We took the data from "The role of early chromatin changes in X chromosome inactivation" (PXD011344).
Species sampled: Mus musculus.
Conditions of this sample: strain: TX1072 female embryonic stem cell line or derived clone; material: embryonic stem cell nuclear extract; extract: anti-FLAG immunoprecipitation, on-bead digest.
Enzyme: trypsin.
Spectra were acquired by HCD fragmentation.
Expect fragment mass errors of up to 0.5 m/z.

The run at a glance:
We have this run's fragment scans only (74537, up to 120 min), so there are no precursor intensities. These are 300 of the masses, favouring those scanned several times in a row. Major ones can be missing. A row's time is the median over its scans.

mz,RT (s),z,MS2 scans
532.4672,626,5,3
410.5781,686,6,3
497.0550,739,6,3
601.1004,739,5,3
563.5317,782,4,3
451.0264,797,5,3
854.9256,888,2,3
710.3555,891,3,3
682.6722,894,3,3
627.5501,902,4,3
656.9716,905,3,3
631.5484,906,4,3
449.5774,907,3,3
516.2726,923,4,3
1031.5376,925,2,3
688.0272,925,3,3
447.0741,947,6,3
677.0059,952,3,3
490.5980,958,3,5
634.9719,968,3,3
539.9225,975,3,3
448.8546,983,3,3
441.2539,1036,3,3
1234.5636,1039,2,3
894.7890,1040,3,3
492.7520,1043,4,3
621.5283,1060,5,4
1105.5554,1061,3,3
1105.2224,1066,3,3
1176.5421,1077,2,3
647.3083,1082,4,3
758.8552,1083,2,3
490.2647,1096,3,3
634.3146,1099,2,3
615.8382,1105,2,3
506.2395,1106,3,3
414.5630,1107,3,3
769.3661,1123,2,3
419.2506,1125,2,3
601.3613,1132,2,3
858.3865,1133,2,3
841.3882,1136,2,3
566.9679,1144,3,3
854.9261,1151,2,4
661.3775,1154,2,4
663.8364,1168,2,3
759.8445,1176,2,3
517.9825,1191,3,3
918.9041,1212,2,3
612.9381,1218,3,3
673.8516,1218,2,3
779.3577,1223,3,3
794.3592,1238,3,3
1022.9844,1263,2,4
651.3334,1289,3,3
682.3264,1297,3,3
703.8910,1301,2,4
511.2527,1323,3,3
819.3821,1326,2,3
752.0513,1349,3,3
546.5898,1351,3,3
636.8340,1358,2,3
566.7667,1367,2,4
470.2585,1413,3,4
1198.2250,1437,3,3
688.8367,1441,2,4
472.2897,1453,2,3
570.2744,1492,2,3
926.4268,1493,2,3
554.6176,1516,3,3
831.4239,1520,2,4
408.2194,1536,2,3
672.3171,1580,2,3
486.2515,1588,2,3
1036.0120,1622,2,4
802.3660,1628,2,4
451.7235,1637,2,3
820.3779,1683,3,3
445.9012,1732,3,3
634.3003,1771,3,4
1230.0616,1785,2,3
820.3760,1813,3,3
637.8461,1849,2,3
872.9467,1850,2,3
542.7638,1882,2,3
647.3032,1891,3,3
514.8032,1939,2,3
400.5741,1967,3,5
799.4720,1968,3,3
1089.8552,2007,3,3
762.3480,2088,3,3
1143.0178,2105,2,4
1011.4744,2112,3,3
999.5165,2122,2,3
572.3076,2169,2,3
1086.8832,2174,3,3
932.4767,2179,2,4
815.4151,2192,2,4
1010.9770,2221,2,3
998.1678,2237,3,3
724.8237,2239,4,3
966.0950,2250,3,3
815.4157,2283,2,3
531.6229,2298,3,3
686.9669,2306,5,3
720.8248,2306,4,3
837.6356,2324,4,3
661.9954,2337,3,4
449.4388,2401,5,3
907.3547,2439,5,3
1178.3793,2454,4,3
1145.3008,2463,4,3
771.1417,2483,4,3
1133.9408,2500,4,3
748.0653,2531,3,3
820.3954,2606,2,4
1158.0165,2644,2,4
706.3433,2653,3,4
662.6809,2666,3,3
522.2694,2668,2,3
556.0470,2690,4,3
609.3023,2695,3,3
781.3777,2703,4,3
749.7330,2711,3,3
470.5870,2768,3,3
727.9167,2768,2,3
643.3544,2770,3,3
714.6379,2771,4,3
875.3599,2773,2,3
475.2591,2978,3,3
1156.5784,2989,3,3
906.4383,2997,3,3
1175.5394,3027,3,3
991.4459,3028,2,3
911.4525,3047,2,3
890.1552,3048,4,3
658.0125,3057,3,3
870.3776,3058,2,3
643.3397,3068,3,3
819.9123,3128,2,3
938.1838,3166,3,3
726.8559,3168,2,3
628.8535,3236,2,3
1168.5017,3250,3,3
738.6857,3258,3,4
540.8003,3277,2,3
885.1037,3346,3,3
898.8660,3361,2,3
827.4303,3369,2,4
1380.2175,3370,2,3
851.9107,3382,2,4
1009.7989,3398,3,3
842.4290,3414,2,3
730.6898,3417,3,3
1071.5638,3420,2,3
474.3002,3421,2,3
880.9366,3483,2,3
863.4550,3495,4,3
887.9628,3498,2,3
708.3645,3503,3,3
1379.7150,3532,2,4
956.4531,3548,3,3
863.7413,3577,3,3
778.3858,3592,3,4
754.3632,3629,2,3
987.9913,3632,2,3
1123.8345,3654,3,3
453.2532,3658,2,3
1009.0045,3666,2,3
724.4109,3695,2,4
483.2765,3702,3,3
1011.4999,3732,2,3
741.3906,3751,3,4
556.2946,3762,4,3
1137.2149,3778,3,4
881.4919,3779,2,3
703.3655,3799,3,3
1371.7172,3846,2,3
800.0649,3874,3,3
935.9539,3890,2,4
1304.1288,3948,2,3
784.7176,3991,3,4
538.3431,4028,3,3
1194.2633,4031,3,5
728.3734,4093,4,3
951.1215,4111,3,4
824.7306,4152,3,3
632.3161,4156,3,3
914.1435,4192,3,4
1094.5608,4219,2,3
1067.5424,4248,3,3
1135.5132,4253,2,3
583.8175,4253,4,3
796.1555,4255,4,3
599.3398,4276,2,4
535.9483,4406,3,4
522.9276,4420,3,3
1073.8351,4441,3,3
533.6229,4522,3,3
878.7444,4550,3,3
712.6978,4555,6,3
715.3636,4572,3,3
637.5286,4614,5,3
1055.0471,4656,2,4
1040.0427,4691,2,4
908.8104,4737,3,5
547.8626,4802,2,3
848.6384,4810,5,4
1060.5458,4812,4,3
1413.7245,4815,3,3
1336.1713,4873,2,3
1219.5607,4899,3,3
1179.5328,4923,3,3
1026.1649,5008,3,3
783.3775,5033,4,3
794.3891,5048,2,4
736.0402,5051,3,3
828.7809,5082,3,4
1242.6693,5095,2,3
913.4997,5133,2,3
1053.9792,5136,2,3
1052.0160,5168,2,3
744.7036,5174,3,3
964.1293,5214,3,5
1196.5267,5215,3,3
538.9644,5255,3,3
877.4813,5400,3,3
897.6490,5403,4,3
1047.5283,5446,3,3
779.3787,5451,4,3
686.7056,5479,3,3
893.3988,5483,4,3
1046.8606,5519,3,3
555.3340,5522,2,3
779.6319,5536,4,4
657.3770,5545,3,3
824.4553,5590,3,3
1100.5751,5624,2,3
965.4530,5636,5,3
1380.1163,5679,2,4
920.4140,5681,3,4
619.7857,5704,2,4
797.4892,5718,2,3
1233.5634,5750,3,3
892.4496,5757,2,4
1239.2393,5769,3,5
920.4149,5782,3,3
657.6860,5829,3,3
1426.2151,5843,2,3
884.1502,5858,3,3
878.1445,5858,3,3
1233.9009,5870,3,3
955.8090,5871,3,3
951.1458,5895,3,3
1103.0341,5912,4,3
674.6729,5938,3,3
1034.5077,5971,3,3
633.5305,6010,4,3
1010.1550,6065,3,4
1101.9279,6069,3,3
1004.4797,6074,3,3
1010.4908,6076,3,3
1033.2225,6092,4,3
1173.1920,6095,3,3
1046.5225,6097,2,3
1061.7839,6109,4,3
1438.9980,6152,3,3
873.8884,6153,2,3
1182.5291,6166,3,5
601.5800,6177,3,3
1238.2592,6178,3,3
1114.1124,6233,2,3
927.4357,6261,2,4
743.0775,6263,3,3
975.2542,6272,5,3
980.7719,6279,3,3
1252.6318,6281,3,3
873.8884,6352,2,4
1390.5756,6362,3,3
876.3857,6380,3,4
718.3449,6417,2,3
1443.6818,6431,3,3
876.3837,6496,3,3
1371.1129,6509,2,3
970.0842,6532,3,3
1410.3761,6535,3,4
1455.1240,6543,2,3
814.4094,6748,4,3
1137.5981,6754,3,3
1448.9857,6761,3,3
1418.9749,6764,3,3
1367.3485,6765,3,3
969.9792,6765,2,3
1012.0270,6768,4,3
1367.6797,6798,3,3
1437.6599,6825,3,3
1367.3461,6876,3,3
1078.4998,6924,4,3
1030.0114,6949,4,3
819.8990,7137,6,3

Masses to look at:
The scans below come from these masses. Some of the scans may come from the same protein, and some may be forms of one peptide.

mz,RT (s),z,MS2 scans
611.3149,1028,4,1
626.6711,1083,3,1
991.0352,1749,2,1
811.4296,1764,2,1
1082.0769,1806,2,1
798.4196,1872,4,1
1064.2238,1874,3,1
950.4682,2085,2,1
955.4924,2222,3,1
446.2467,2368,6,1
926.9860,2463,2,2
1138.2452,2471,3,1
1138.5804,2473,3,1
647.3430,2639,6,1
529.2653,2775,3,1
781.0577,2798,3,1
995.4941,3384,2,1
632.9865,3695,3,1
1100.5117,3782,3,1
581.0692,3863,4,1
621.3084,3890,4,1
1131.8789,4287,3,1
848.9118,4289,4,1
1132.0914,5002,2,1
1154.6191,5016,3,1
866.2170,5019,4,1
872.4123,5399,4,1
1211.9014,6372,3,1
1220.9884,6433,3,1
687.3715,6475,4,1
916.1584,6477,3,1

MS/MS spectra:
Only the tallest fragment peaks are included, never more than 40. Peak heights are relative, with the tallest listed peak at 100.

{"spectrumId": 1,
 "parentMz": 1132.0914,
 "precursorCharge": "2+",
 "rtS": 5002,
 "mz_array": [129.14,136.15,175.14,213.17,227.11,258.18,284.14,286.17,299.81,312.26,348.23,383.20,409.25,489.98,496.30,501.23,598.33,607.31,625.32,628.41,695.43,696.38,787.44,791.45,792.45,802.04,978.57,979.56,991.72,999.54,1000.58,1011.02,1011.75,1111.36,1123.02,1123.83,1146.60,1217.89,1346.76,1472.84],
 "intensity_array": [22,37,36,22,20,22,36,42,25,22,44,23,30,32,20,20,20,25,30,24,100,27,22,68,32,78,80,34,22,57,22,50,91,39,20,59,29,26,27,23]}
First choice: LENRYDALAAQVAAEVQFVR
Confidence: fairly confident, 90%
Source protein: Death-associated protein kinase 3 (Dapk3, O54784)
Peak identities:
b6: 791.45
y18^2: 1011.02
immonium Y: 136.15
y1: 175.14
b6 iso1: 792.45
y10: 1146.60
y11: 1217.89
y14: 1472.84
parent-18^2: 1123.02
b4-17: 496.30

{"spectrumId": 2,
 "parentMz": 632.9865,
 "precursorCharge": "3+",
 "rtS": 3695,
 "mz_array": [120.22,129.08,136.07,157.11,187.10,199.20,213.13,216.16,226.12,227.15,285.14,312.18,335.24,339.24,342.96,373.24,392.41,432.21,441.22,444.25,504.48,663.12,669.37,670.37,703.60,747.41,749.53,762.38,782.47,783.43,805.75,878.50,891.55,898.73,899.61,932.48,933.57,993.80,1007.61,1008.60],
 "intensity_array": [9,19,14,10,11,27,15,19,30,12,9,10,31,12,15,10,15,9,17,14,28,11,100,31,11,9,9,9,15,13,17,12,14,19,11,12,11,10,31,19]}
First choice: SQSFPDVEPQLPQAPTR
Confidence: fairly confident, 90%
Source protein: Tensin-1 (Tns1, E9Q0S6)
Peak identities:
y6: 669.37
y6^2: 335.24
y6 iso1: 670.37
y9: 1007.61
y9^2: 504.48
b2: 216.16
y9 iso1: 1008.60
y7: 782.47
y4: 444.25
y3^2: 187.10
y1-18: 157.11
y3: 373.24
immonium F: 120.22
b3-18: 285.14
b4-18: 432.21

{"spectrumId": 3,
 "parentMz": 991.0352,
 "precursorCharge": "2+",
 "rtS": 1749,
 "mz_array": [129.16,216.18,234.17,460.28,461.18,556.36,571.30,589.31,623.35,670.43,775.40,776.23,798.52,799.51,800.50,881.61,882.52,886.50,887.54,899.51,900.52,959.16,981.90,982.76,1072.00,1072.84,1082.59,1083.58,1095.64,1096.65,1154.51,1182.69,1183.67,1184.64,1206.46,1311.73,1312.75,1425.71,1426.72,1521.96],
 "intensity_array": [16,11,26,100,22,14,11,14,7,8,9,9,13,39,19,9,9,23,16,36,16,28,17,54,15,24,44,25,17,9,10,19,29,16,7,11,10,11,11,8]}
First choice: KLSQVNGATPVSPIEPESK
Confidence: confident, 99%
Source protein: Myb-binding protein 1A (Mybbp1a, Q7TPV4)
Peak identities:
y4: 460.28
y10: 1082.59
y7: 799.51
b9: 899.51
y11: 1183.67
y2: 234.17
y10 iso1: 1083.58
y8: 886.50
y4 iso1: 461.18
b12: 1182.69
y7 iso1: 800.50
b11: 1095.64
parent-18^2: 981.90
y8 iso1: 887.54
y1-18: 129.16
b9 iso1: 900.52
y11 iso1: 1184.64
y5: 589.31
b5: 556.36
b8: 798.52
y2-18: 216.18
y14 iso1: 1426.72
y5-18: 571.30
y13: 1311.73
y14: 1425.71
y13 iso1: 1312.75
b11 iso1: 1096.65
b6: 670.43
b15: 1521.96

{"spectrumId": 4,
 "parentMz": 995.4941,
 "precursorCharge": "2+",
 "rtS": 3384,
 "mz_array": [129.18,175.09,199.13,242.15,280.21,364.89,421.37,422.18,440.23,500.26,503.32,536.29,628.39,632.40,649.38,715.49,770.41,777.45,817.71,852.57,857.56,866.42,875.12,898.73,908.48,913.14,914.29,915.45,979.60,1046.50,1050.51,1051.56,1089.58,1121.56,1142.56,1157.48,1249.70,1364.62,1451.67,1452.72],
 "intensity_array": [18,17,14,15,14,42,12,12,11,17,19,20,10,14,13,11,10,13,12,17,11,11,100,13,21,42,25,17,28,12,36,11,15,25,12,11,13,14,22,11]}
First choice: AAVPTVSDQAAAMQLSQCAK
Confidence: confident, 99%
Source protein: Talin-2 (Tln2, Q71LX4)
Peak identities:
y17^2: 875.12
y10: 1050.51
y9: 979.60
y11: 1121.56
y14: 1451.67
y8: 908.48
y5: 536.29
y1-18: 129.18
b9-17: 852.57
b3: 242.15
y13: 1364.62
y6-17: 632.40
y7: 777.45
y6: 649.38
y12: 1249.70
y10 iso1: 1051.56
b5: 440.23
y14 iso1: 1452.72

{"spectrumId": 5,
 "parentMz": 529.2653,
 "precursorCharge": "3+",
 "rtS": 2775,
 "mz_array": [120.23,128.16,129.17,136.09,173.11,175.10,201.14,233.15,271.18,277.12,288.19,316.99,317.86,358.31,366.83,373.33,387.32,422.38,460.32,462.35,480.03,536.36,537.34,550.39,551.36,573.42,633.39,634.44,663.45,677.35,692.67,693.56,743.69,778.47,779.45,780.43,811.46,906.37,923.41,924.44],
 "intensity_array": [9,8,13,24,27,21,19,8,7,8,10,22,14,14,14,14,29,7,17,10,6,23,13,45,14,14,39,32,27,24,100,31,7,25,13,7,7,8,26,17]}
First choice: GGREYNMDLYVLR
Confidence: confident, 99%
Source protein: Membrane-associated guanylate kinase, WW and PDZ domain-containing protein 1 (Magi1, Q6RHR9)
Peak identities:
y4: 550.39
y3: 387.32
y5: 663.45
b8: 923.41
y6: 778.47
b6: 677.35
immonium Y: 136.09
y1: 175.10
b8 iso1: 924.44
y4 iso1: 551.36
y6 iso1: 779.45
y2: 288.19
b8^2: 462.35
b8-17: 906.37

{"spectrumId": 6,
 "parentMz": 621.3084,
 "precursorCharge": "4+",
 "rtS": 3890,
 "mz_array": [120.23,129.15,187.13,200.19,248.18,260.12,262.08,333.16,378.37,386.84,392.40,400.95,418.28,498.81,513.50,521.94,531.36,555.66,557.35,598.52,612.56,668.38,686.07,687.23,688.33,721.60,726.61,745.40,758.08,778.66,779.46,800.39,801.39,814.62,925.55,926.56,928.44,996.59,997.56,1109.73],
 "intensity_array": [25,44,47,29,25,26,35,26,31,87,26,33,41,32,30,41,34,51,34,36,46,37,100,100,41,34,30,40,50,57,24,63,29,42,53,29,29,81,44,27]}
First choice: M[Oxidation]DFQVQIFSFLLMSASVIM[Oxidation]SR
Confidence: fairly confident, 85%
Source protein: Immunoglobulin kappa variable 4-68 (Igkv4-68, A0A0B4J1I7)
Peak identities:
b11^2: 687.23
y12^2: 686.07
y10^2: 555.66
y11^2: 612.56
y4: 521.94
y2: 262.08
immonium F: 120.23

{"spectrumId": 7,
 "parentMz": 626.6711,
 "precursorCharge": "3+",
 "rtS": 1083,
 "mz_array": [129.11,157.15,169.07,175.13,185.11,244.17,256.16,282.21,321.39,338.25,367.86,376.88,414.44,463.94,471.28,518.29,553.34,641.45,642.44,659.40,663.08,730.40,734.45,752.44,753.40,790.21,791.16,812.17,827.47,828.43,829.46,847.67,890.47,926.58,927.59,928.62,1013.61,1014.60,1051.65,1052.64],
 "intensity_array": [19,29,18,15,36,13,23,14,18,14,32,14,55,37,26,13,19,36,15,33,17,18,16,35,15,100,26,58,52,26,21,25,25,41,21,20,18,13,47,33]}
First choice: SPAPSNPTLSPSTPAKTPK
Confidence: confident, 99%
Source protein: Myb-binding protein 1A (Mybbp1a, Q7TPV4)
Peak identities:
y16^2: 812.17
y9: 926.58
y9^2: 463.94
b2: 185.11
y6: 641.45
b8: 752.44
a2: 157.15
y17^2: 847.67
b3: 256.16
y9 iso1: 927.59
y1-18: 129.11
y10: 1013.61
y6^2: 321.39
y13^2: 663.08
b8-18: 734.45
b8 iso1: 753.40
y6 iso1: 642.44
y2: 244.17
y10 iso1: 1014.60

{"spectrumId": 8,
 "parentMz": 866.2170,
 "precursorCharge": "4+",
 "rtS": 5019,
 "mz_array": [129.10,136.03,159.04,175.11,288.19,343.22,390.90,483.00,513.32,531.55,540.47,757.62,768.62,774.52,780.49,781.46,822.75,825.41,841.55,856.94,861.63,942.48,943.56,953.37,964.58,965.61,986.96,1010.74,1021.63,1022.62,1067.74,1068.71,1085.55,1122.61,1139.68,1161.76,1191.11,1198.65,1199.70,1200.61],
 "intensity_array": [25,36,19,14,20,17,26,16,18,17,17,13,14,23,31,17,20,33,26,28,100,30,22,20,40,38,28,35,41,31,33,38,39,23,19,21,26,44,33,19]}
First choice: ARPELTSSEGGLPLLQTQGLQYTGPSPGLAVAPR
Confidence: fairly confident, 90%
Source protein: Protein phosphatase Slingshot homolog 2 (Ssh2, Q5SW75)
Peak identities:
b12: 1198.65
y11: 1021.63
y10: 964.58
b11: 1085.55
immonium Y: 136.03
b16^2 or b8-17: 825.41
b12 iso1: 1199.70
y8: 780.49
y11 iso1: 1022.62
y17^2: 856.94
y8^2: 390.90
y12: 1122.61
b22-18^2: 1161.76
y5: 513.32
y3: 343.22
y8 iso1: 781.46
y10^2: 483.00
y1: 175.11

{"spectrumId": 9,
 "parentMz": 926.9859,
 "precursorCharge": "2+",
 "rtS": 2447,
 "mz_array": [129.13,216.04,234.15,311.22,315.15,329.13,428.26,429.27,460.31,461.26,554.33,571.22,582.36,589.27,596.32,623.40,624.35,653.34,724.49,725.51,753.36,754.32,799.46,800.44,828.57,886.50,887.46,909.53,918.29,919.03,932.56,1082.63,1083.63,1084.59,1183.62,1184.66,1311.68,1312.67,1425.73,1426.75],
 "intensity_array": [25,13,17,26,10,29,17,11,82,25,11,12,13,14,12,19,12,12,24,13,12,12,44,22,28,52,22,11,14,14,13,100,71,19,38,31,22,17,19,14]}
Relative to scan 3, this peptide measures about 128.10 Da lighter. Shared peaks include that scan's y4, y5, y7, y8, y10, y11, y13 and y14. Shifted by that mass: scan 3's b5 to 428.26 (b4 here).
First choice: LSQVNGATPVSPIEPESK
Confidence: confident, 99%
Source protein: Myb-binding protein 1A (Mybbp1a, Q7TPV4)
Peak identities:
y10: 1082.63
y4: 460.31
y10 iso1: 1083.63
y8: 886.50
y7: 799.46
y11: 1183.62
y11 iso1: 1184.66
b3: 329.13
b3-18: 311.22
y1-18: 129.13
y4 iso1: 461.26
y7 iso1: 800.44
y13: 1311.68
y8 iso1: 887.46
y14: 1425.73
b4: 428.26
y13 iso1: 1312.67
y2: 234.15
parent-18^2: 918.29
y14 iso1: 1426.75
y5: 589.27
b6-17: 582.36
b8-17: 754.32
b7-17: 653.34
b8-18: 753.36
y5-18 or a6: 571.22

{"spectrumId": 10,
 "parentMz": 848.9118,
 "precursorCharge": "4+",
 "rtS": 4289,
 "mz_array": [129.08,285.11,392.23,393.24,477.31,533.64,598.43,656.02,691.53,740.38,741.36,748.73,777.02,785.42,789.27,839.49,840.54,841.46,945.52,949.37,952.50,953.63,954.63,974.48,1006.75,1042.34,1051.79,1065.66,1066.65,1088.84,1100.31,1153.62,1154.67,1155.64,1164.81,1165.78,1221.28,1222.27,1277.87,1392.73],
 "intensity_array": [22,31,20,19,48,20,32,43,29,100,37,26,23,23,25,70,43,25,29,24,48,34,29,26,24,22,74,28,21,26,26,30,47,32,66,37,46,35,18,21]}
First choice: FHEFHSPALEDADFDNKPMVLLVGQYSTGK
Confidence: confident, 99%
Source protein: EH domain-containing protein 1 (Ehd1, Q9WVK4) (or a close relative)
Peak identities:
y7: 740.38
y8: 839.49
y11 or b20^2: 1164.81
b8^2: 477.31
y9: 952.50
y8 iso1: 840.54
b11^2: 656.02
y7 iso1: 741.36
y9 iso1: 953.63
b10^2: 598.43
b2: 285.11
b12^2: 691.53
y10: 1065.66
b13^2: 748.73
y18^2: 1006.75
y17^2: 949.37
b20^3: 777.02
b6: 785.42
y1-18: 129.08
y19^2: 1042.34
y13: 1392.73
y4: 392.23
y10^2 or b9^2: 533.64
b22^2: 1277.87

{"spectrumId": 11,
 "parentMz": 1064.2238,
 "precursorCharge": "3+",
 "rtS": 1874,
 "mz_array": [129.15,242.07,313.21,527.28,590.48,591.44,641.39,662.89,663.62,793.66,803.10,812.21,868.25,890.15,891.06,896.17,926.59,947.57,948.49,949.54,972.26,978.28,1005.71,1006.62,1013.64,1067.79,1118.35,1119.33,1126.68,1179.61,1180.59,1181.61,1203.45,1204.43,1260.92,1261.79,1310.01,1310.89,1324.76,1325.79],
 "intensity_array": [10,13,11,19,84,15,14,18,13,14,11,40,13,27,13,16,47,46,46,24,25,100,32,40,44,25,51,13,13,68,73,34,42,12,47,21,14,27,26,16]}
Compared with scan 7, the neutral mass is about 1312.66 Da heavier. Recurring here: scan 7's y6, y9, y10, y13^2 and y16^2.
First choice: ASTPSQVN[Deamidated]GITGAKSPAPSNPTLSPSTPAKTPK
Confidence: leaning, 75%
Next best: ASTPSQVNGITGAKSPAPSN[Deamidated]PTLSPSTPAKTPK - doubtful, 10%
Same sequence; the site is what is uncertain.
Source protein: Myb-binding protein 1A (Mybbp1a, Q7TPV4)
Peak identities (top candidate):
y30^3: 978.28
y23^2: 1118.35
y26^2: 1260.92
y9: 926.59
y10: 1013.64
y25^2: 1203.45
y16^2: 812.21
y13: 1324.76
y22^2: 1067.79
y5-17: 527.28
y13^2: 662.89
y18^2: 896.17
y13 iso1: 1325.79
y6: 641.39
y27^2: 1310.01
y11: 1126.68
b3-18: 242.07
y1-18: 129.15

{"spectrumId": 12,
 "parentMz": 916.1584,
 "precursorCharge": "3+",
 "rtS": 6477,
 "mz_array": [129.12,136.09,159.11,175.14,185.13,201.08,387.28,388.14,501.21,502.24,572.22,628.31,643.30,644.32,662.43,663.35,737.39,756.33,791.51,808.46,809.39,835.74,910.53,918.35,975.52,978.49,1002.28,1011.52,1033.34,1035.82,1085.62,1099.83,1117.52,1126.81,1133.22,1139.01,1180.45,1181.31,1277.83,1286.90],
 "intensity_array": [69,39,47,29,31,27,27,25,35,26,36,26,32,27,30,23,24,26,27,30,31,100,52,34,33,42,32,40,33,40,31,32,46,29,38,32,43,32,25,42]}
First choice: LENRYDALAAQVAAEVQFVRDLVR
Confidence: fairly confident, 90%
Source protein: Death-associated protein kinase 3 (Dapk3, O54784)
Peak identities:
y22^3: 835.74
parent-18^3: 910.53
b10 or y20^2: 1117.52
b21^2: 1180.45
b23^2: 1286.90
y18^2: 978.49
immonium Y: 136.09
b8: 975.52
b15^2: 808.46
y1: 175.14
b6: 791.51
y3: 387.28
b23-18^2: 1277.83

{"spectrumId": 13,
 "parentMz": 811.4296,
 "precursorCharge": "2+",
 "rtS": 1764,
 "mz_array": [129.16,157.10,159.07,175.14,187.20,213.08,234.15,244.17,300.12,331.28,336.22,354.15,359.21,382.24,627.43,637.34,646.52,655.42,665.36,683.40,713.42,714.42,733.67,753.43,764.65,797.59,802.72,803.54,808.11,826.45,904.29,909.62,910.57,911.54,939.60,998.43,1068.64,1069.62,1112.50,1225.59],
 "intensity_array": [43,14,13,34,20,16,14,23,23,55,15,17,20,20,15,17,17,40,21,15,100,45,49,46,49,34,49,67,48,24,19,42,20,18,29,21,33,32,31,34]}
First choice: VGPDGKELIPQESPR
Confidence: confident, 99%
Source protein: Splicing factor ESS-2 homolog (Ess2, O70279)
Peak identities:
y6: 713.42
y13^2: 733.67
parent-18^2: 802.72
y6 iso1: 714.42
a2: 129.16
b9: 909.62
y1: 175.14
y9: 1068.64
y8: 939.60
y7: 826.45
b7-18: 665.36
y3: 359.21
b9 iso1: 910.57
y11^2: 627.43
b7: 683.40
b2: 157.10

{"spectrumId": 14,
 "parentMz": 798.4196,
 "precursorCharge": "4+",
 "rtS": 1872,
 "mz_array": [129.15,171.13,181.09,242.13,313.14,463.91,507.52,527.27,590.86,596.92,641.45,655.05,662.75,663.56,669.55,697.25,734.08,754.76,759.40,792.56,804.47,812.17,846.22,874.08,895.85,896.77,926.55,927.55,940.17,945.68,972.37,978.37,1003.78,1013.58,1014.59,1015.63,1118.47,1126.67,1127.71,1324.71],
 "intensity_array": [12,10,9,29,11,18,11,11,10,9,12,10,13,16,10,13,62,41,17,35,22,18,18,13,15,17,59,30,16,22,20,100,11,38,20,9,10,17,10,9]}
First choice: ASTPSQVN[Deamidated]GITGAKSPAPSNPTLSPSTPAKTPK
Confidence: doubtful, 35%
Next best: ASTPSQVNGITGAKSPAPSN[Deamidated]PTLSPSTPAKTPK - doubtful, 25%; ASTPSQ[Deamidated]VNGITGAKSPAPSNPTLSPSTPAKTPK - doubtful, 5%
Same sequence; the site is what is uncertain.
Source protein: Myb-binding protein 1A (Mybbp1a, Q7TPV4), if the peptide is right
Peak identities (top candidate):
y9: 926.55
y10: 1013.58
y9 iso1: 927.55
b3-18: 242.13
y29^3: 945.68
y10 iso1: 1014.59
y9^2: 463.91
y16^2: 812.17
y11: 1126.67
y18^2: 895.85
y27^3: 874.08
y6: 641.45
y1-18: 129.15
y10^2: 507.52
y20^2: 1003.78
y5-17: 527.27
y11 iso1: 1127.71
y23^2: 1118.47
y20^3: 669.55
y13: 1324.71

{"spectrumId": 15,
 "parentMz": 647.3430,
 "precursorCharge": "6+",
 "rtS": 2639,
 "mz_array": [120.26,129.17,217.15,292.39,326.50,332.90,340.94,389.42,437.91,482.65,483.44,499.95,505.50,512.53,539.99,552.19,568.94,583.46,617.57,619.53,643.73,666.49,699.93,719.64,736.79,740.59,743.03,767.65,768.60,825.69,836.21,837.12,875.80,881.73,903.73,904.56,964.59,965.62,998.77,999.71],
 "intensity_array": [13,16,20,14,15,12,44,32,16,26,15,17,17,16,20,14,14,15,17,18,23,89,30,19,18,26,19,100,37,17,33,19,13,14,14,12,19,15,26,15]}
First choice: ISREPPPPYVTPATFETPEVHPGSAVLGNKPRPQGR
Confidence: fairly confident, 90%
Source protein: Splicing factor ESS-2 homolog (Ess2, O70279)
Peak identities:
y15^2: 767.65
y19^3: 666.49
b6^2: 340.94
y16^2: 836.21
b7^2: 389.42
y20^3: 699.93
y19^2: 998.77
y21^3: 743.03
b11^2: 619.53
y23^3: 825.69
y9^2: 505.50
b8^2: 437.91
b5: 583.46
y25^3: 881.73
b5^2: 292.39
b10^2: 568.94
immonium F: 120.26

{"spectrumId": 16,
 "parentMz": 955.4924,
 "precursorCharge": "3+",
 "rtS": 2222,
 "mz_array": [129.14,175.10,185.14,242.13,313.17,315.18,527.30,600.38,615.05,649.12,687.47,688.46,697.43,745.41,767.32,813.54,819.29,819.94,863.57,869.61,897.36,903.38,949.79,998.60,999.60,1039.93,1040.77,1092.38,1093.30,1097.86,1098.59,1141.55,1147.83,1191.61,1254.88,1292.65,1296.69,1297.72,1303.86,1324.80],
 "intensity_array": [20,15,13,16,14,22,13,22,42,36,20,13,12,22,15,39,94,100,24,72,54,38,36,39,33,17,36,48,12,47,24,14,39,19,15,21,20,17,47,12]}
First choice: ASTPSQVN[Deamidated]GITGAKSPAPSNPTLSPSTPAK
Confidence: tentative, 55%
Next best: ASTPSQVNGITGAKSPAPSN[Deamidated]PTLSPSTPAK - doubtful, 15%
Same sequence; the site is what is uncertain.
Source protein: Myb-binding protein 1A (Mybbp1a, Q7TPV4), if the peptide is right
Peak identities (top candidate):
y27^3: 869.61
y23^2: 1097.86
y10: 998.60
y13^2: 649.12
parent-18^3: 949.79
y3: 315.18
y6: 600.38
y7: 687.47
y13: 1296.69
y1-18: 129.14
y13 iso1: 1297.72
y22^2: 1039.93
b3-18: 242.13
y26^2: 1254.88

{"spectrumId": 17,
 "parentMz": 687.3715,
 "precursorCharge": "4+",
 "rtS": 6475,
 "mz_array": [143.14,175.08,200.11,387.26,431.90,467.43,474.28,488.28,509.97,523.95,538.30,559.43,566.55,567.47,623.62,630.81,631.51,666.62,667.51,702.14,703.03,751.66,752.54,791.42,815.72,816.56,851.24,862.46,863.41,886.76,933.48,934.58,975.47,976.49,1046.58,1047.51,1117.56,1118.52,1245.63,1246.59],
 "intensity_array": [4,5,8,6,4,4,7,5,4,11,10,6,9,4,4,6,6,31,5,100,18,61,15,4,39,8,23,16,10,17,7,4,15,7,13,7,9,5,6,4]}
Same neutral mass as scan 12, in a different charge state and at about the same time. The peaks in common include that scan's b6, b8, y1 and y3.
First choice: LENRYDALAAQVAAEVQFVRDLVR
Confidence: confident, 99%
Source protein: Death-associated protein kinase 3 (Dapk3, O54784)
Peak identities:
y12^2: 702.14
y13^2: 751.66
y14^2: 815.72
y11^2: 666.62
y15^2: 851.24
y16^2: 886.76
b7: 862.46
b8: 975.47
b9: 1046.58
b9^2: 523.95
b7 iso1: 863.41
b10 or y20^2: 1117.56
y9^2: 566.55
b9 iso1: 1047.51
b8 iso1: 976.49
y10^2: 630.81
b10^2: 559.43
y3: 387.26
b11: 1245.63
b8^2: 488.28
y1: 175.08
b6: 791.42
b11 iso1: 1246.59
b7^2: 431.90

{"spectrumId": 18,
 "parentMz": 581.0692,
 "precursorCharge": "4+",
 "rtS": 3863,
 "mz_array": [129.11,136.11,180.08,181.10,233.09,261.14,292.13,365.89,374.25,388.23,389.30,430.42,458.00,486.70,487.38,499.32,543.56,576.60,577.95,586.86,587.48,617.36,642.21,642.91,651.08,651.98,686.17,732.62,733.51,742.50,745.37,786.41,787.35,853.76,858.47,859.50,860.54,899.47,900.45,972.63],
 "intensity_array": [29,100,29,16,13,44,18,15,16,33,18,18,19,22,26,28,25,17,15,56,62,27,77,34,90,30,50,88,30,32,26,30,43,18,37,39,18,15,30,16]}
First choice: FQDVLM[Oxidation]SLAKAVAN[Deamidated]AAAMLVLK
Confidence: doubtful, 15%
Next best: FQ[Deamidated]DVLM[Oxidation]SLAKAVANAAAMLVLK - doubtful, 10%; LFSAGLNGEILEYDLQALNIK - doubtful, 10%
Source protein: Talin-2 (Tln2, Q71LX4), if the peptide is right
Peak identities (top candidate):
y13^2: 651.08
y12^2: 586.86
y14^2: 686.17
y16^2: 786.41
y3^2: 180.08
y1-18: 129.11
y7: 745.37
parent-18^4: 576.60
b3-17: 374.25

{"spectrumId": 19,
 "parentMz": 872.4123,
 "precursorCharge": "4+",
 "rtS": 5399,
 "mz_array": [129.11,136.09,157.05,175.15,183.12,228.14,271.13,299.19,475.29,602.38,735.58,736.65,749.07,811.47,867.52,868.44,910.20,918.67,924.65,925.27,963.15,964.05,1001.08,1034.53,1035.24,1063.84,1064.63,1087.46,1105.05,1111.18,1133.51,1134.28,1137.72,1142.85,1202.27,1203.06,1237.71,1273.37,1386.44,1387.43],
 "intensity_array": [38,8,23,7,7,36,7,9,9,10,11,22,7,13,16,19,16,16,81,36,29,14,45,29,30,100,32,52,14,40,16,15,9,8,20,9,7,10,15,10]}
First choice: GVAASTNDPEAAHAMLDSARDVMEGSAMLIQEAK
Confidence: fairly confident, 90%
Source protein: Talin-2 (Tln2, Q71LX4)
Peak identities:
y30^3: 1063.84
y26^3: 924.65
y31^3: 1087.46
y28^3: 1001.08
y32^3: 1111.18
a2 or y1-18: 129.11
b10-17: 925.27
b3: 228.14
y27^3: 963.15
y29^3: 1034.53
b2: 157.05
y22^2: 1202.27
y17^2: 918.67
y21^2: 1133.51
y26^2: 1386.44
y32-18^3: 1105.05
y24^2: 1273.37
y4: 475.29
b4: 299.19
y23^2: 1237.71
a4: 271.13

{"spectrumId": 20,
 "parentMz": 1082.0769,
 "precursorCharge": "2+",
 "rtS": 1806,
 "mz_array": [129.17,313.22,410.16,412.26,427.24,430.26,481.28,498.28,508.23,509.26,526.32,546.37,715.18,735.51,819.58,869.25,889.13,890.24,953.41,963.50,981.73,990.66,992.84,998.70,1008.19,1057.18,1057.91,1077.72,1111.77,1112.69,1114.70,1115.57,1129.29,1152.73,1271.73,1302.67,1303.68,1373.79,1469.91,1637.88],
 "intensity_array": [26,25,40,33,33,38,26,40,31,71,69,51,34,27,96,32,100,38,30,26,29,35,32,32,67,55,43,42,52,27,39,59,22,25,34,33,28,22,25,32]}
First choice: NSGPAVPAPTPEGVQAVNTTKK
Confidence: fairly confident, 90%
Source protein: a variant or close relative of Treacle protein (Tcof1, O08784)
Peak identities:
y16^2: 819.58
b6-17: 509.26
b6: 526.32
b5-17: 410.16
a6: 498.28
y12: 1271.73
b5: 427.24
y17^2: 869.25
y16: 1637.88
b6-18: 508.23
y19^2: 953.41
y20^2: 981.73
y14^2: 735.51
y1-18: 129.17
y14: 1469.91

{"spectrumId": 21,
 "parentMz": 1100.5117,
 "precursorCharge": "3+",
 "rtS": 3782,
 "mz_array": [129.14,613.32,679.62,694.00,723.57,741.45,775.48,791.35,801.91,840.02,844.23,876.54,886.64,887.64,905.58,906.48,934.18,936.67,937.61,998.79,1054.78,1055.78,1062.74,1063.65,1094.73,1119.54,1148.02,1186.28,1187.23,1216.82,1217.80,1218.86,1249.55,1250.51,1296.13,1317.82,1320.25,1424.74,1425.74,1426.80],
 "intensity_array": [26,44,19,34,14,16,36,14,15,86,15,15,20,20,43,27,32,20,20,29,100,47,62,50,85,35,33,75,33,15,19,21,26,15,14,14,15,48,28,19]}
First choice: [Acetyl]-STFRQEDVEDHYEMGEELGSGQFAIVRK
Confidence: fairly confident, 90%
Source protein: Death-associated protein kinase 3 (Dapk3, O54784)
Peak identities:
b13^2: 840.02
parent-18^3: 1094.73
y10: 1062.74
y10 iso1: 1063.65
b14^2: 905.58
b12^2: 775.48
b18^2: 1119.54
b11^2: 694.00
b19^2 or y20^2: 1148.02
b15^2: 934.18
b16^2: 998.79
b10: 1249.55
y1-18: 129.14
b10 iso1: 1250.51
b6: 791.35

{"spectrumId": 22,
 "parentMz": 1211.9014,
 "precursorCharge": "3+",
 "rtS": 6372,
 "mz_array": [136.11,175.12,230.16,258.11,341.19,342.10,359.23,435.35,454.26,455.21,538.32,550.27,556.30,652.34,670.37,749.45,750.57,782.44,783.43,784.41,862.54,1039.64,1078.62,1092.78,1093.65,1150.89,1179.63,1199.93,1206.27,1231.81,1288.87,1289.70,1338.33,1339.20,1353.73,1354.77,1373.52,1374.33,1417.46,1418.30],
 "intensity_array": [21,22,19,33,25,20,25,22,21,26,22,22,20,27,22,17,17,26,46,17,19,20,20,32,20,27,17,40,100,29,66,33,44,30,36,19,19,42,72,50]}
First choice: QETLTNISAVNYDFDEEYFSSTSELAKDFIR picked at isotope +1
Confidence: leaning, 70%
Next best: QETLTNISAVN[Deamidated]YDFDEEYFSSTSELAKDFIR - doubtful, 15%
A deamidated peptide is hard to tell from a heavier isotope of the unmodified one.
Source protein: Death-associated protein kinase 3 (Dapk3, O54784)
Peak identities (top candidate):
y24^2: 1417.46
y21^2: 1288.87
b7-17: 783.43
y22^2: 1338.33
y12: 1353.73
b2: 258.11
y18^2: 1092.78
y20^2: 1231.81
b7-18: 782.44
b4-17: 455.21
b3-18: 341.19
b3: 359.23
y4: 550.27
y3: 435.35
y1: 175.12
b6-17: 670.37
immonium Y: 136.11
b4-18: 454.26
b5-17: 556.30
y9: 1078.62
b10-18: 1039.64
y7: 862.54
a2: 230.16
y12 iso1: 1354.77
y23^2: 1373.52
y6: 749.45
y10: 1179.63
b7-17 iso1: 784.41

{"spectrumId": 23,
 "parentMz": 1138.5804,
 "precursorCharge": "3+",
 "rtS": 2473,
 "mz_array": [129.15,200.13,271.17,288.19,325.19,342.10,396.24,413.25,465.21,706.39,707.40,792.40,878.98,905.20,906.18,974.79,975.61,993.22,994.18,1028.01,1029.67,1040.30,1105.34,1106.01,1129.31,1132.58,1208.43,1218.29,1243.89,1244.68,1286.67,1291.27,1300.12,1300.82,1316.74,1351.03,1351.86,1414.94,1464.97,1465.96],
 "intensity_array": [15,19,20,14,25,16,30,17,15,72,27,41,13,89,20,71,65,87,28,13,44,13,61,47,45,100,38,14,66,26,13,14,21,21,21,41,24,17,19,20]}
First choice: QAAAAATQTIAASQNAAISNKNPSAQQQLVQSCK picked at isotope +1
Confidence: leaning, 75%
Source protein: Talin-2 (Tln2, Q71LX4), if the peptide is right
Peak identities:
y10: 1132.58
y24^2: 1243.89
y21^2: 1129.31
y26^2: 1351.03
y23^2: 1208.43
b5-17: 396.24
b4-17: 325.19
y25^2: 1300.12
y12: 1316.74
b3: 271.17
b2: 200.13
b5: 413.25
y27^2: 1414.94
b4: 342.10
y4: 465.21
y1-18: 129.15
y25-18^2: 1291.27
b22-18^2: 1040.30

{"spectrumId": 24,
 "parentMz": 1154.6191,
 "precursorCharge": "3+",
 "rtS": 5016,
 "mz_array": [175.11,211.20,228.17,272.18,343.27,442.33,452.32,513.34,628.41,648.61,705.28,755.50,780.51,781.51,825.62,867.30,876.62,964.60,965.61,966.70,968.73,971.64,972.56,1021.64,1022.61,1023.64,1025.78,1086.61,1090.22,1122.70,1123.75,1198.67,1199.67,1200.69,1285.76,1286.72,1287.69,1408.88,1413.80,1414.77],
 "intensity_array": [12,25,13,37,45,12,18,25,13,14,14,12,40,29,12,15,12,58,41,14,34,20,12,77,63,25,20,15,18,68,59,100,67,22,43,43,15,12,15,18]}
The same neutral mass as scan 8, in a different charge state and at about the same time. The peaks in common include scan 8's b12, y1, y3, y5, y8, y10, y11 and y12.
First choice: ARPELTSSEGGLPLLQTQGLQYTGPSPGLAVAPR
Confidence: confident, 99%
Source protein: Protein phosphatase Slingshot homolog 2 (Ssh2, Q5SW75)
Peak identities:
b12: 1198.67
y11: 1021.64
y12: 1122.70
b12 iso1: 1199.67
y11 iso1: 1022.61
y12 iso1: 1123.75
y10: 964.60
y3: 343.27
y13: 1285.76
y13 iso1: 1286.72
y10 iso1: 965.61
y8: 780.51
y2: 272.18
b19^2: 968.73
b2-17: 211.20
y5: 513.34
b17-18^2: 867.30
y14: 1413.80
b14^2: 705.28
b13^2: 648.61
b2: 228.17
y4: 442.33
b16^2: 825.62
b14: 1408.88
y1: 175.11
b7: 755.50

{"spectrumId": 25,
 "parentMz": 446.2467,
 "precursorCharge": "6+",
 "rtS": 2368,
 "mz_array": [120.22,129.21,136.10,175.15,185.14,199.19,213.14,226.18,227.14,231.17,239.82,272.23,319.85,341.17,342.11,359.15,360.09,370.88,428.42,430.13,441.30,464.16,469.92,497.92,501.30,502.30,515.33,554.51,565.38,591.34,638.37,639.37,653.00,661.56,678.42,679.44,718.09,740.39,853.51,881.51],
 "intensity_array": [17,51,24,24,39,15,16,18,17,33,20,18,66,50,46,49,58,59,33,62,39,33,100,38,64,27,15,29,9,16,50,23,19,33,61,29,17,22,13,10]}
First choice: RIAHFDLKPENIMLLDKHAASPR
Confidence: confident, 99%
Source protein: Death-associated protein kinase 3 (Dapk3, O54784)
Peak identities:
y6^2: 319.85
y5: 501.30
y4: 430.13
b6^2: 370.88
a1: 129.21
b3: 341.17
y6: 638.37
y3: 359.15
y8^2 or b11^3: 441.30
y9^2: 497.92
b11^2: 661.56
y10^2 or b14-18^3: 554.51
y5 iso1: 502.30
b2^2: 136.10
y1: 175.15
y6 iso1: 639.37
b6: 740.39
b4^2: 239.82
y2: 272.23
b12^2: 718.09
b7: 853.51
y8: 881.51

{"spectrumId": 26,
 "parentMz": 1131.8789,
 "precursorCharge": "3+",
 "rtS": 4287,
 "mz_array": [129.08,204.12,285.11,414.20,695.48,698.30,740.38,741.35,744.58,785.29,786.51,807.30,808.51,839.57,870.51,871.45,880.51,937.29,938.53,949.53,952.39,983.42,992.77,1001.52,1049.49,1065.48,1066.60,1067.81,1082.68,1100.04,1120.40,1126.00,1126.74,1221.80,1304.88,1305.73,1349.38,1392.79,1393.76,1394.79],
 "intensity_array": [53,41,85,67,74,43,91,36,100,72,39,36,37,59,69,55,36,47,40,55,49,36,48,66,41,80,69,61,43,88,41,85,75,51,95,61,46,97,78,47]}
Relative to scan 10, this peptide measures about 1.00 Da heavier. Shared peaks include that scan's b2, b6, y7, y8, y9, y10, y13 and y17^2.
First choice: FHEFHSPALEDADFDN[Deamidated]KPMVLLVGQYSTGK
Confidence: leaning, 75%
Next best: FHEFHSPALEDADFDNKPMVLLVGQYSTGK picked at isotope +1 - doubtful, 5%
A deamidated peptide is hard to tell from a heavier isotope of the unmodified one.
Source protein: EH domain-containing protein 1 (Ehd1, Q9WVK4) (or a close relative), if the peptide is right
Peak identities (top candidate):
y13: 1392.79
y7: 740.38
y20^2: 1100.04
b2: 285.11
parent-18^3: 1126.00
y10: 1065.48
y13 iso1: 1393.76
y19^3: 695.48
b6: 785.29
y24^3: 870.51
b3: 414.20
b17^2: 1001.52
y8: 839.57
y17^2: 949.53
y1-18: 129.08
b21^2: 1221.80
y9: 952.39
b16^2: 937.29
b5: 698.30
y2: 204.12
y7 iso1: 741.35

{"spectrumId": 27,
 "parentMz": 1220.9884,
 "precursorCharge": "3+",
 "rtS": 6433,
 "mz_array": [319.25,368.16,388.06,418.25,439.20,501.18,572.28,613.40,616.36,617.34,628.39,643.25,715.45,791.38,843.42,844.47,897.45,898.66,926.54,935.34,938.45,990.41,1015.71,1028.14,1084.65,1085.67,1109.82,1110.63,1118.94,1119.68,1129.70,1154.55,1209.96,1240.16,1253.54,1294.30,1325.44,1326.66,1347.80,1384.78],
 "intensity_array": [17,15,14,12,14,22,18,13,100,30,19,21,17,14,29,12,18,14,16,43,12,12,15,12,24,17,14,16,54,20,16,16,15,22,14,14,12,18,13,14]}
First choice: DSTPVIANVVSLASAPAAQPTANTNSVLQGAVPTVTAK
Confidence: fairly confident, 90%
Source protein: Zinc finger MYM-type protein 4 (Zmym4, A2A791)
Peak identities:
y6: 616.36
y23^2: 1118.94
y19^2: 935.34
y6 iso1: 617.34
y9: 843.42
y11: 1084.65
b9: 897.45
y7: 715.45
y3: 319.25
y11 iso1: 1085.67
y24^2: 1154.55
y23-18^2: 1109.82
y14: 1384.78
b6: 613.40
y9 iso1: 844.47
y4: 418.25

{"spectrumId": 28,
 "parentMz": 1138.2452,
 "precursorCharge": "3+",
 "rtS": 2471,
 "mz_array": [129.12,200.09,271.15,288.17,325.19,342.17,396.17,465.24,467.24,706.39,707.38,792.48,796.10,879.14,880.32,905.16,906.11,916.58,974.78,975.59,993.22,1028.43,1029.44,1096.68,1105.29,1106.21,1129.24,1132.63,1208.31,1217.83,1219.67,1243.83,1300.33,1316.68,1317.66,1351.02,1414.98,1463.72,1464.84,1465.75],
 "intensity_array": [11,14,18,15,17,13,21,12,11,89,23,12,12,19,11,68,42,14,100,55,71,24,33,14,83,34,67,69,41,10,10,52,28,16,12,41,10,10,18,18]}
First choice: QAAAAATQTIAASQNAAISNKNPSAQQQLVQSCK
Confidence: fairly confident, 90%
Source protein: Talin-2 (Tln2, Q71LX4)
Peak identities:
y10: 1132.63
y21^2: 1129.24
y24^2: 1243.83
y26^2: 1351.02
y23^2: 1208.31
y25^2: 1300.33
b5-17: 396.17
b3: 271.15
b4-17: 325.19
y12: 1316.68
y8-17: 916.58
b2: 200.09
b4: 342.17
y12 iso1: 1317.66
y4: 465.24
y1-18: 129.12
b6-17 or y8^2: 467.24
y27^2: 1414.98
y11: 1219.67

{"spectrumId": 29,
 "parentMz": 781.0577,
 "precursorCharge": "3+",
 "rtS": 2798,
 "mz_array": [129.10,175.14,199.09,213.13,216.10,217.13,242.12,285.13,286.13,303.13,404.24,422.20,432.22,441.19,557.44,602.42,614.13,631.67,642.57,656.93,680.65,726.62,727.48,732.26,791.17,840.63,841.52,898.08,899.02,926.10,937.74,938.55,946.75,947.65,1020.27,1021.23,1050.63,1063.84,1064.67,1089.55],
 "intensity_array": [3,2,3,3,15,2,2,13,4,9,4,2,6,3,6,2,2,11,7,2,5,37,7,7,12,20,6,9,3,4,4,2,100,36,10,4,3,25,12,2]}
Against scan 2, the neutral mass is about 444.21 Da heavier. Recurring here: scan 2's b2. Moved by the same mass, divided by the ion's charge: scan 2's y6^2 to 557.44 (y11^2 here), y9^2 to 726.62 (y14^2 here).
First choice: SQSFPDVEPQLPQAPTRGGSSR
Confidence: fairly confident, 90%
Source protein: Tensin-1 (Tns1, E9Q0S6)
Peak identities:
y18^2: 946.75
y14^2: 726.62
y20^2: 1063.84
y16^2: 840.63
b2: 216.10
b3-18: 285.13
y15^2: 791.17
y18^3: 631.67
y19^2: 1020.27
y17^2: 898.08
b3: 303.13
y11^2: 557.44
b4-18: 432.22
b2-17: 199.09
y12^2: 614.13
y1: 175.14
a4: 422.20

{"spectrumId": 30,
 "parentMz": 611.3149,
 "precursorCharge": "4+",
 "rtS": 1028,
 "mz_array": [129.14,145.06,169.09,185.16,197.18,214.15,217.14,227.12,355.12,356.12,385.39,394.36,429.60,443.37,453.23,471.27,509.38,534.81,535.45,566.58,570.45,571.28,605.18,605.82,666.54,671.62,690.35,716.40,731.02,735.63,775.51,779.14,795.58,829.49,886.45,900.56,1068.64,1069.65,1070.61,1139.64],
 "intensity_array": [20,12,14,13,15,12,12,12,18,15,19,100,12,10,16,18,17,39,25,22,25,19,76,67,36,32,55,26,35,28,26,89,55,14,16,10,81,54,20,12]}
First choice: TDKTDEPVSGATTAPAALSPQEKK
Confidence: confident, 99%
Source protein: Tensin-1 (Tns1, E9Q0S6)
Peak identities:
b7^2: 394.36
y16^2: 779.14
y10: 1068.64
b6: 690.35
y10 iso1: 1069.65
y10^2: 534.81
y20^3: 666.54
y13^2: 671.62
y15^2: 735.63
y6: 716.40
y11^2: 570.45
y1-18: 129.14
b8: 886.45
y7: 829.49
b2: 217.14
y11: 1139.64
y8: 900.56

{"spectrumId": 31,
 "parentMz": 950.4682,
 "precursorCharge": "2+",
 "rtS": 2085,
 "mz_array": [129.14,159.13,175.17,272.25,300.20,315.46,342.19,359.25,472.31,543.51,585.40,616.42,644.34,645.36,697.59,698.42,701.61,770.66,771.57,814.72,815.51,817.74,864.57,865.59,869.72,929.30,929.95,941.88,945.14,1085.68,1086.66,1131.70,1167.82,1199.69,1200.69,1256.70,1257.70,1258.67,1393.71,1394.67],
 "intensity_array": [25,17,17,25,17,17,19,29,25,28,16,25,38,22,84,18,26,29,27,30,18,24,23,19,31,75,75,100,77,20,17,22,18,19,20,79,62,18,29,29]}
First choice: SGQSFHGNSEVNAILSPR
Confidence: confident, 99%
Source protein: Pumilio homolog 2 (Pum2, Q80U58)
Peak identities:
parent-18^2: 941.88
y13^2: 697.59
y12: 1256.70
y12 iso1: 1257.70
b6: 644.34
y8: 869.72
y15^2: 814.72
y3: 359.25
y13: 1393.71
y13 iso1: 1394.67
y10^2: 543.51
y2: 272.25
a6: 616.42
y4: 472.31
y10: 1085.68
y11: 1199.69
b4-18 or y3-17: 342.19
y1: 175.17
y10 iso1: 1086.66
y5: 585.40

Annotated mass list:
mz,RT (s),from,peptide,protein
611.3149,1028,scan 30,TDKTDEPVSGATTAPAALSPQEKK,Tns1
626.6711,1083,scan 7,SPAPSNPTLSPSTPAKTPK,Mybbp1a
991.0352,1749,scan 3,KLSQVNGATPVSPIEPESK,Mybbp1a
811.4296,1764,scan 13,VGPDGKELIPQESPR,Ess2
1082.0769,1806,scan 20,NSGPAVPAPTPEGVQAVNTTKK,a variant or close relative of Tcof1
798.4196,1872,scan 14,ASTPSQVN[Deamidated]GITGAKSPAPSNPTLSPSTPAKTPK (only a guess),"Mybbp1a, if the peptide is right"
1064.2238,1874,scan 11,ASTPSQVN[Deamidated]GITGAKSPAPSNPTLSPSTPAKTPK (site uncertain),Mybbp1a
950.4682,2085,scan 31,SGQSFHGNSEVNAILSPR,Pum2
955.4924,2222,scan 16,ASTPSQVN[Deamidated]GITGAKSPAPSNPTLSPSTPAK (uncertain),"Mybbp1a, if the peptide is right"
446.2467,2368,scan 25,RIAHFDLKPENIMLLDKHAASPR,Dapk3
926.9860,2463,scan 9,LSQVNGATPVSPIEPESK,Mybbp1a
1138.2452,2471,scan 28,QAAAAATQTIAASQNAAISNKNPSAQQQLVQSCK,Tln2
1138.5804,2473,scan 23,QAAAAATQTIAASQNAAISNKNPSAQQQLVQSCK picked at isotope +1 (uncertain),"Tln2, if the peptide is right"
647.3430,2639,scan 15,ISREPPPPYVTPATFETPEVHPGSAVLGNKPRPQGR,Ess2
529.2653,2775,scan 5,GGREYNMDLYVLR,Magi1
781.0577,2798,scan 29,SQSFPDVEPQLPQAPTRGGSSR,Tns1
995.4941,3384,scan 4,AAVPTVSDQAAAMQLSQCAK,Tln2
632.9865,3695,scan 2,SQSFPDVEPQLPQAPTR,Tns1
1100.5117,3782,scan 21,[Acetyl]-STFRQEDVEDHYEMGEELGSGQFAIVRK,Dapk3
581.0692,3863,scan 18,FQDVLM[Oxidation]SLAKAVAN[Deamidated]AAAMLVLK (only a guess),"Tln2, if the peptide is right"
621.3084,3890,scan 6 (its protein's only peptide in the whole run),M[Oxidation]DFQVQIFSFLLMSASVIM[Oxidation]SR,Igkv4-68 (rests on one peptide)
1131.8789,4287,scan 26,FHEFHSPALEDADFDN[Deamidated]KPMVLLVGQYSTGK (uncertain),"Ehd1 (or a close relative), if the peptide is right"
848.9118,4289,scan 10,FHEFHSPALEDADFDNKPMVLLVGQYSTGK,Ehd1 (or a close relative)
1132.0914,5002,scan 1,LENRYDALAAQVAAEVQFVR,Dapk3
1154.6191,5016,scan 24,ARPELTSSEGGLPLLQTQGLQYTGPSPGLAVAPR,Ssh2
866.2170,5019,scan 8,ARPELTSSEGGLPLLQTQGLQYTGPSPGLAVAPR,Ssh2
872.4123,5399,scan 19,GVAASTNDPEAAHAMLDSARDVMEGSAMLIQEAK,Tln2
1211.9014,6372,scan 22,QETLTNISAVNYDFDEEYFSSTSELAKDFIR picked at isotope +1 (uncertain),Dapk3
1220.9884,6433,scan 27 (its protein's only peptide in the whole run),DSTPVIANVVSLASAPAAQPTANTNSVLQGAVPTVTAK,Zmym4 (rests on one peptide)
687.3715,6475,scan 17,LENRYDALAAQVAAEVQFVRDLVR,Dapk3
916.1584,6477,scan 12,LENRYDALAAQVAAEVQFVRDLVR,Dapk3

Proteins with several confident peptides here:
- Scans 1, 12, 17, 21, 22 and 25: 5 peptides of Death-associated protein kinase 3 (Dapk3, O54784). These scans cover residues 2-29, 134-156, 223-253 and 411-434 of its 448 residues.
- Scans 2, 29 and 30: 3 peptides of Tensin-1 (Tns1, E9Q0S6). These scans cover residues 586-609 and 790-811 of its 1888 residues.
- Scans 3, 7, 9 and 11: 4 peptides of Myb-binding protein 1A (Mybbp1a, Q7TPV4). These scans cover residues 1230-1262 and 1269-1287 of its 1344 residues. Scans 14 and 16 may belong here too.
- Scans 4, 19 and 28: 3 peptides of Talin-2 (Tln2, Q71LX4). These scans cover residues 927-960, 1009-1028 and 1140-1173 of its 2375 residues. Scans 18 and 23 may belong here too.
- Scans 13 and 15: 2 peptides of Splicing factor ESS-2 homolog (Ess2, O70279). These scans cover residues 97-132 and 283-297 of its 479 residues.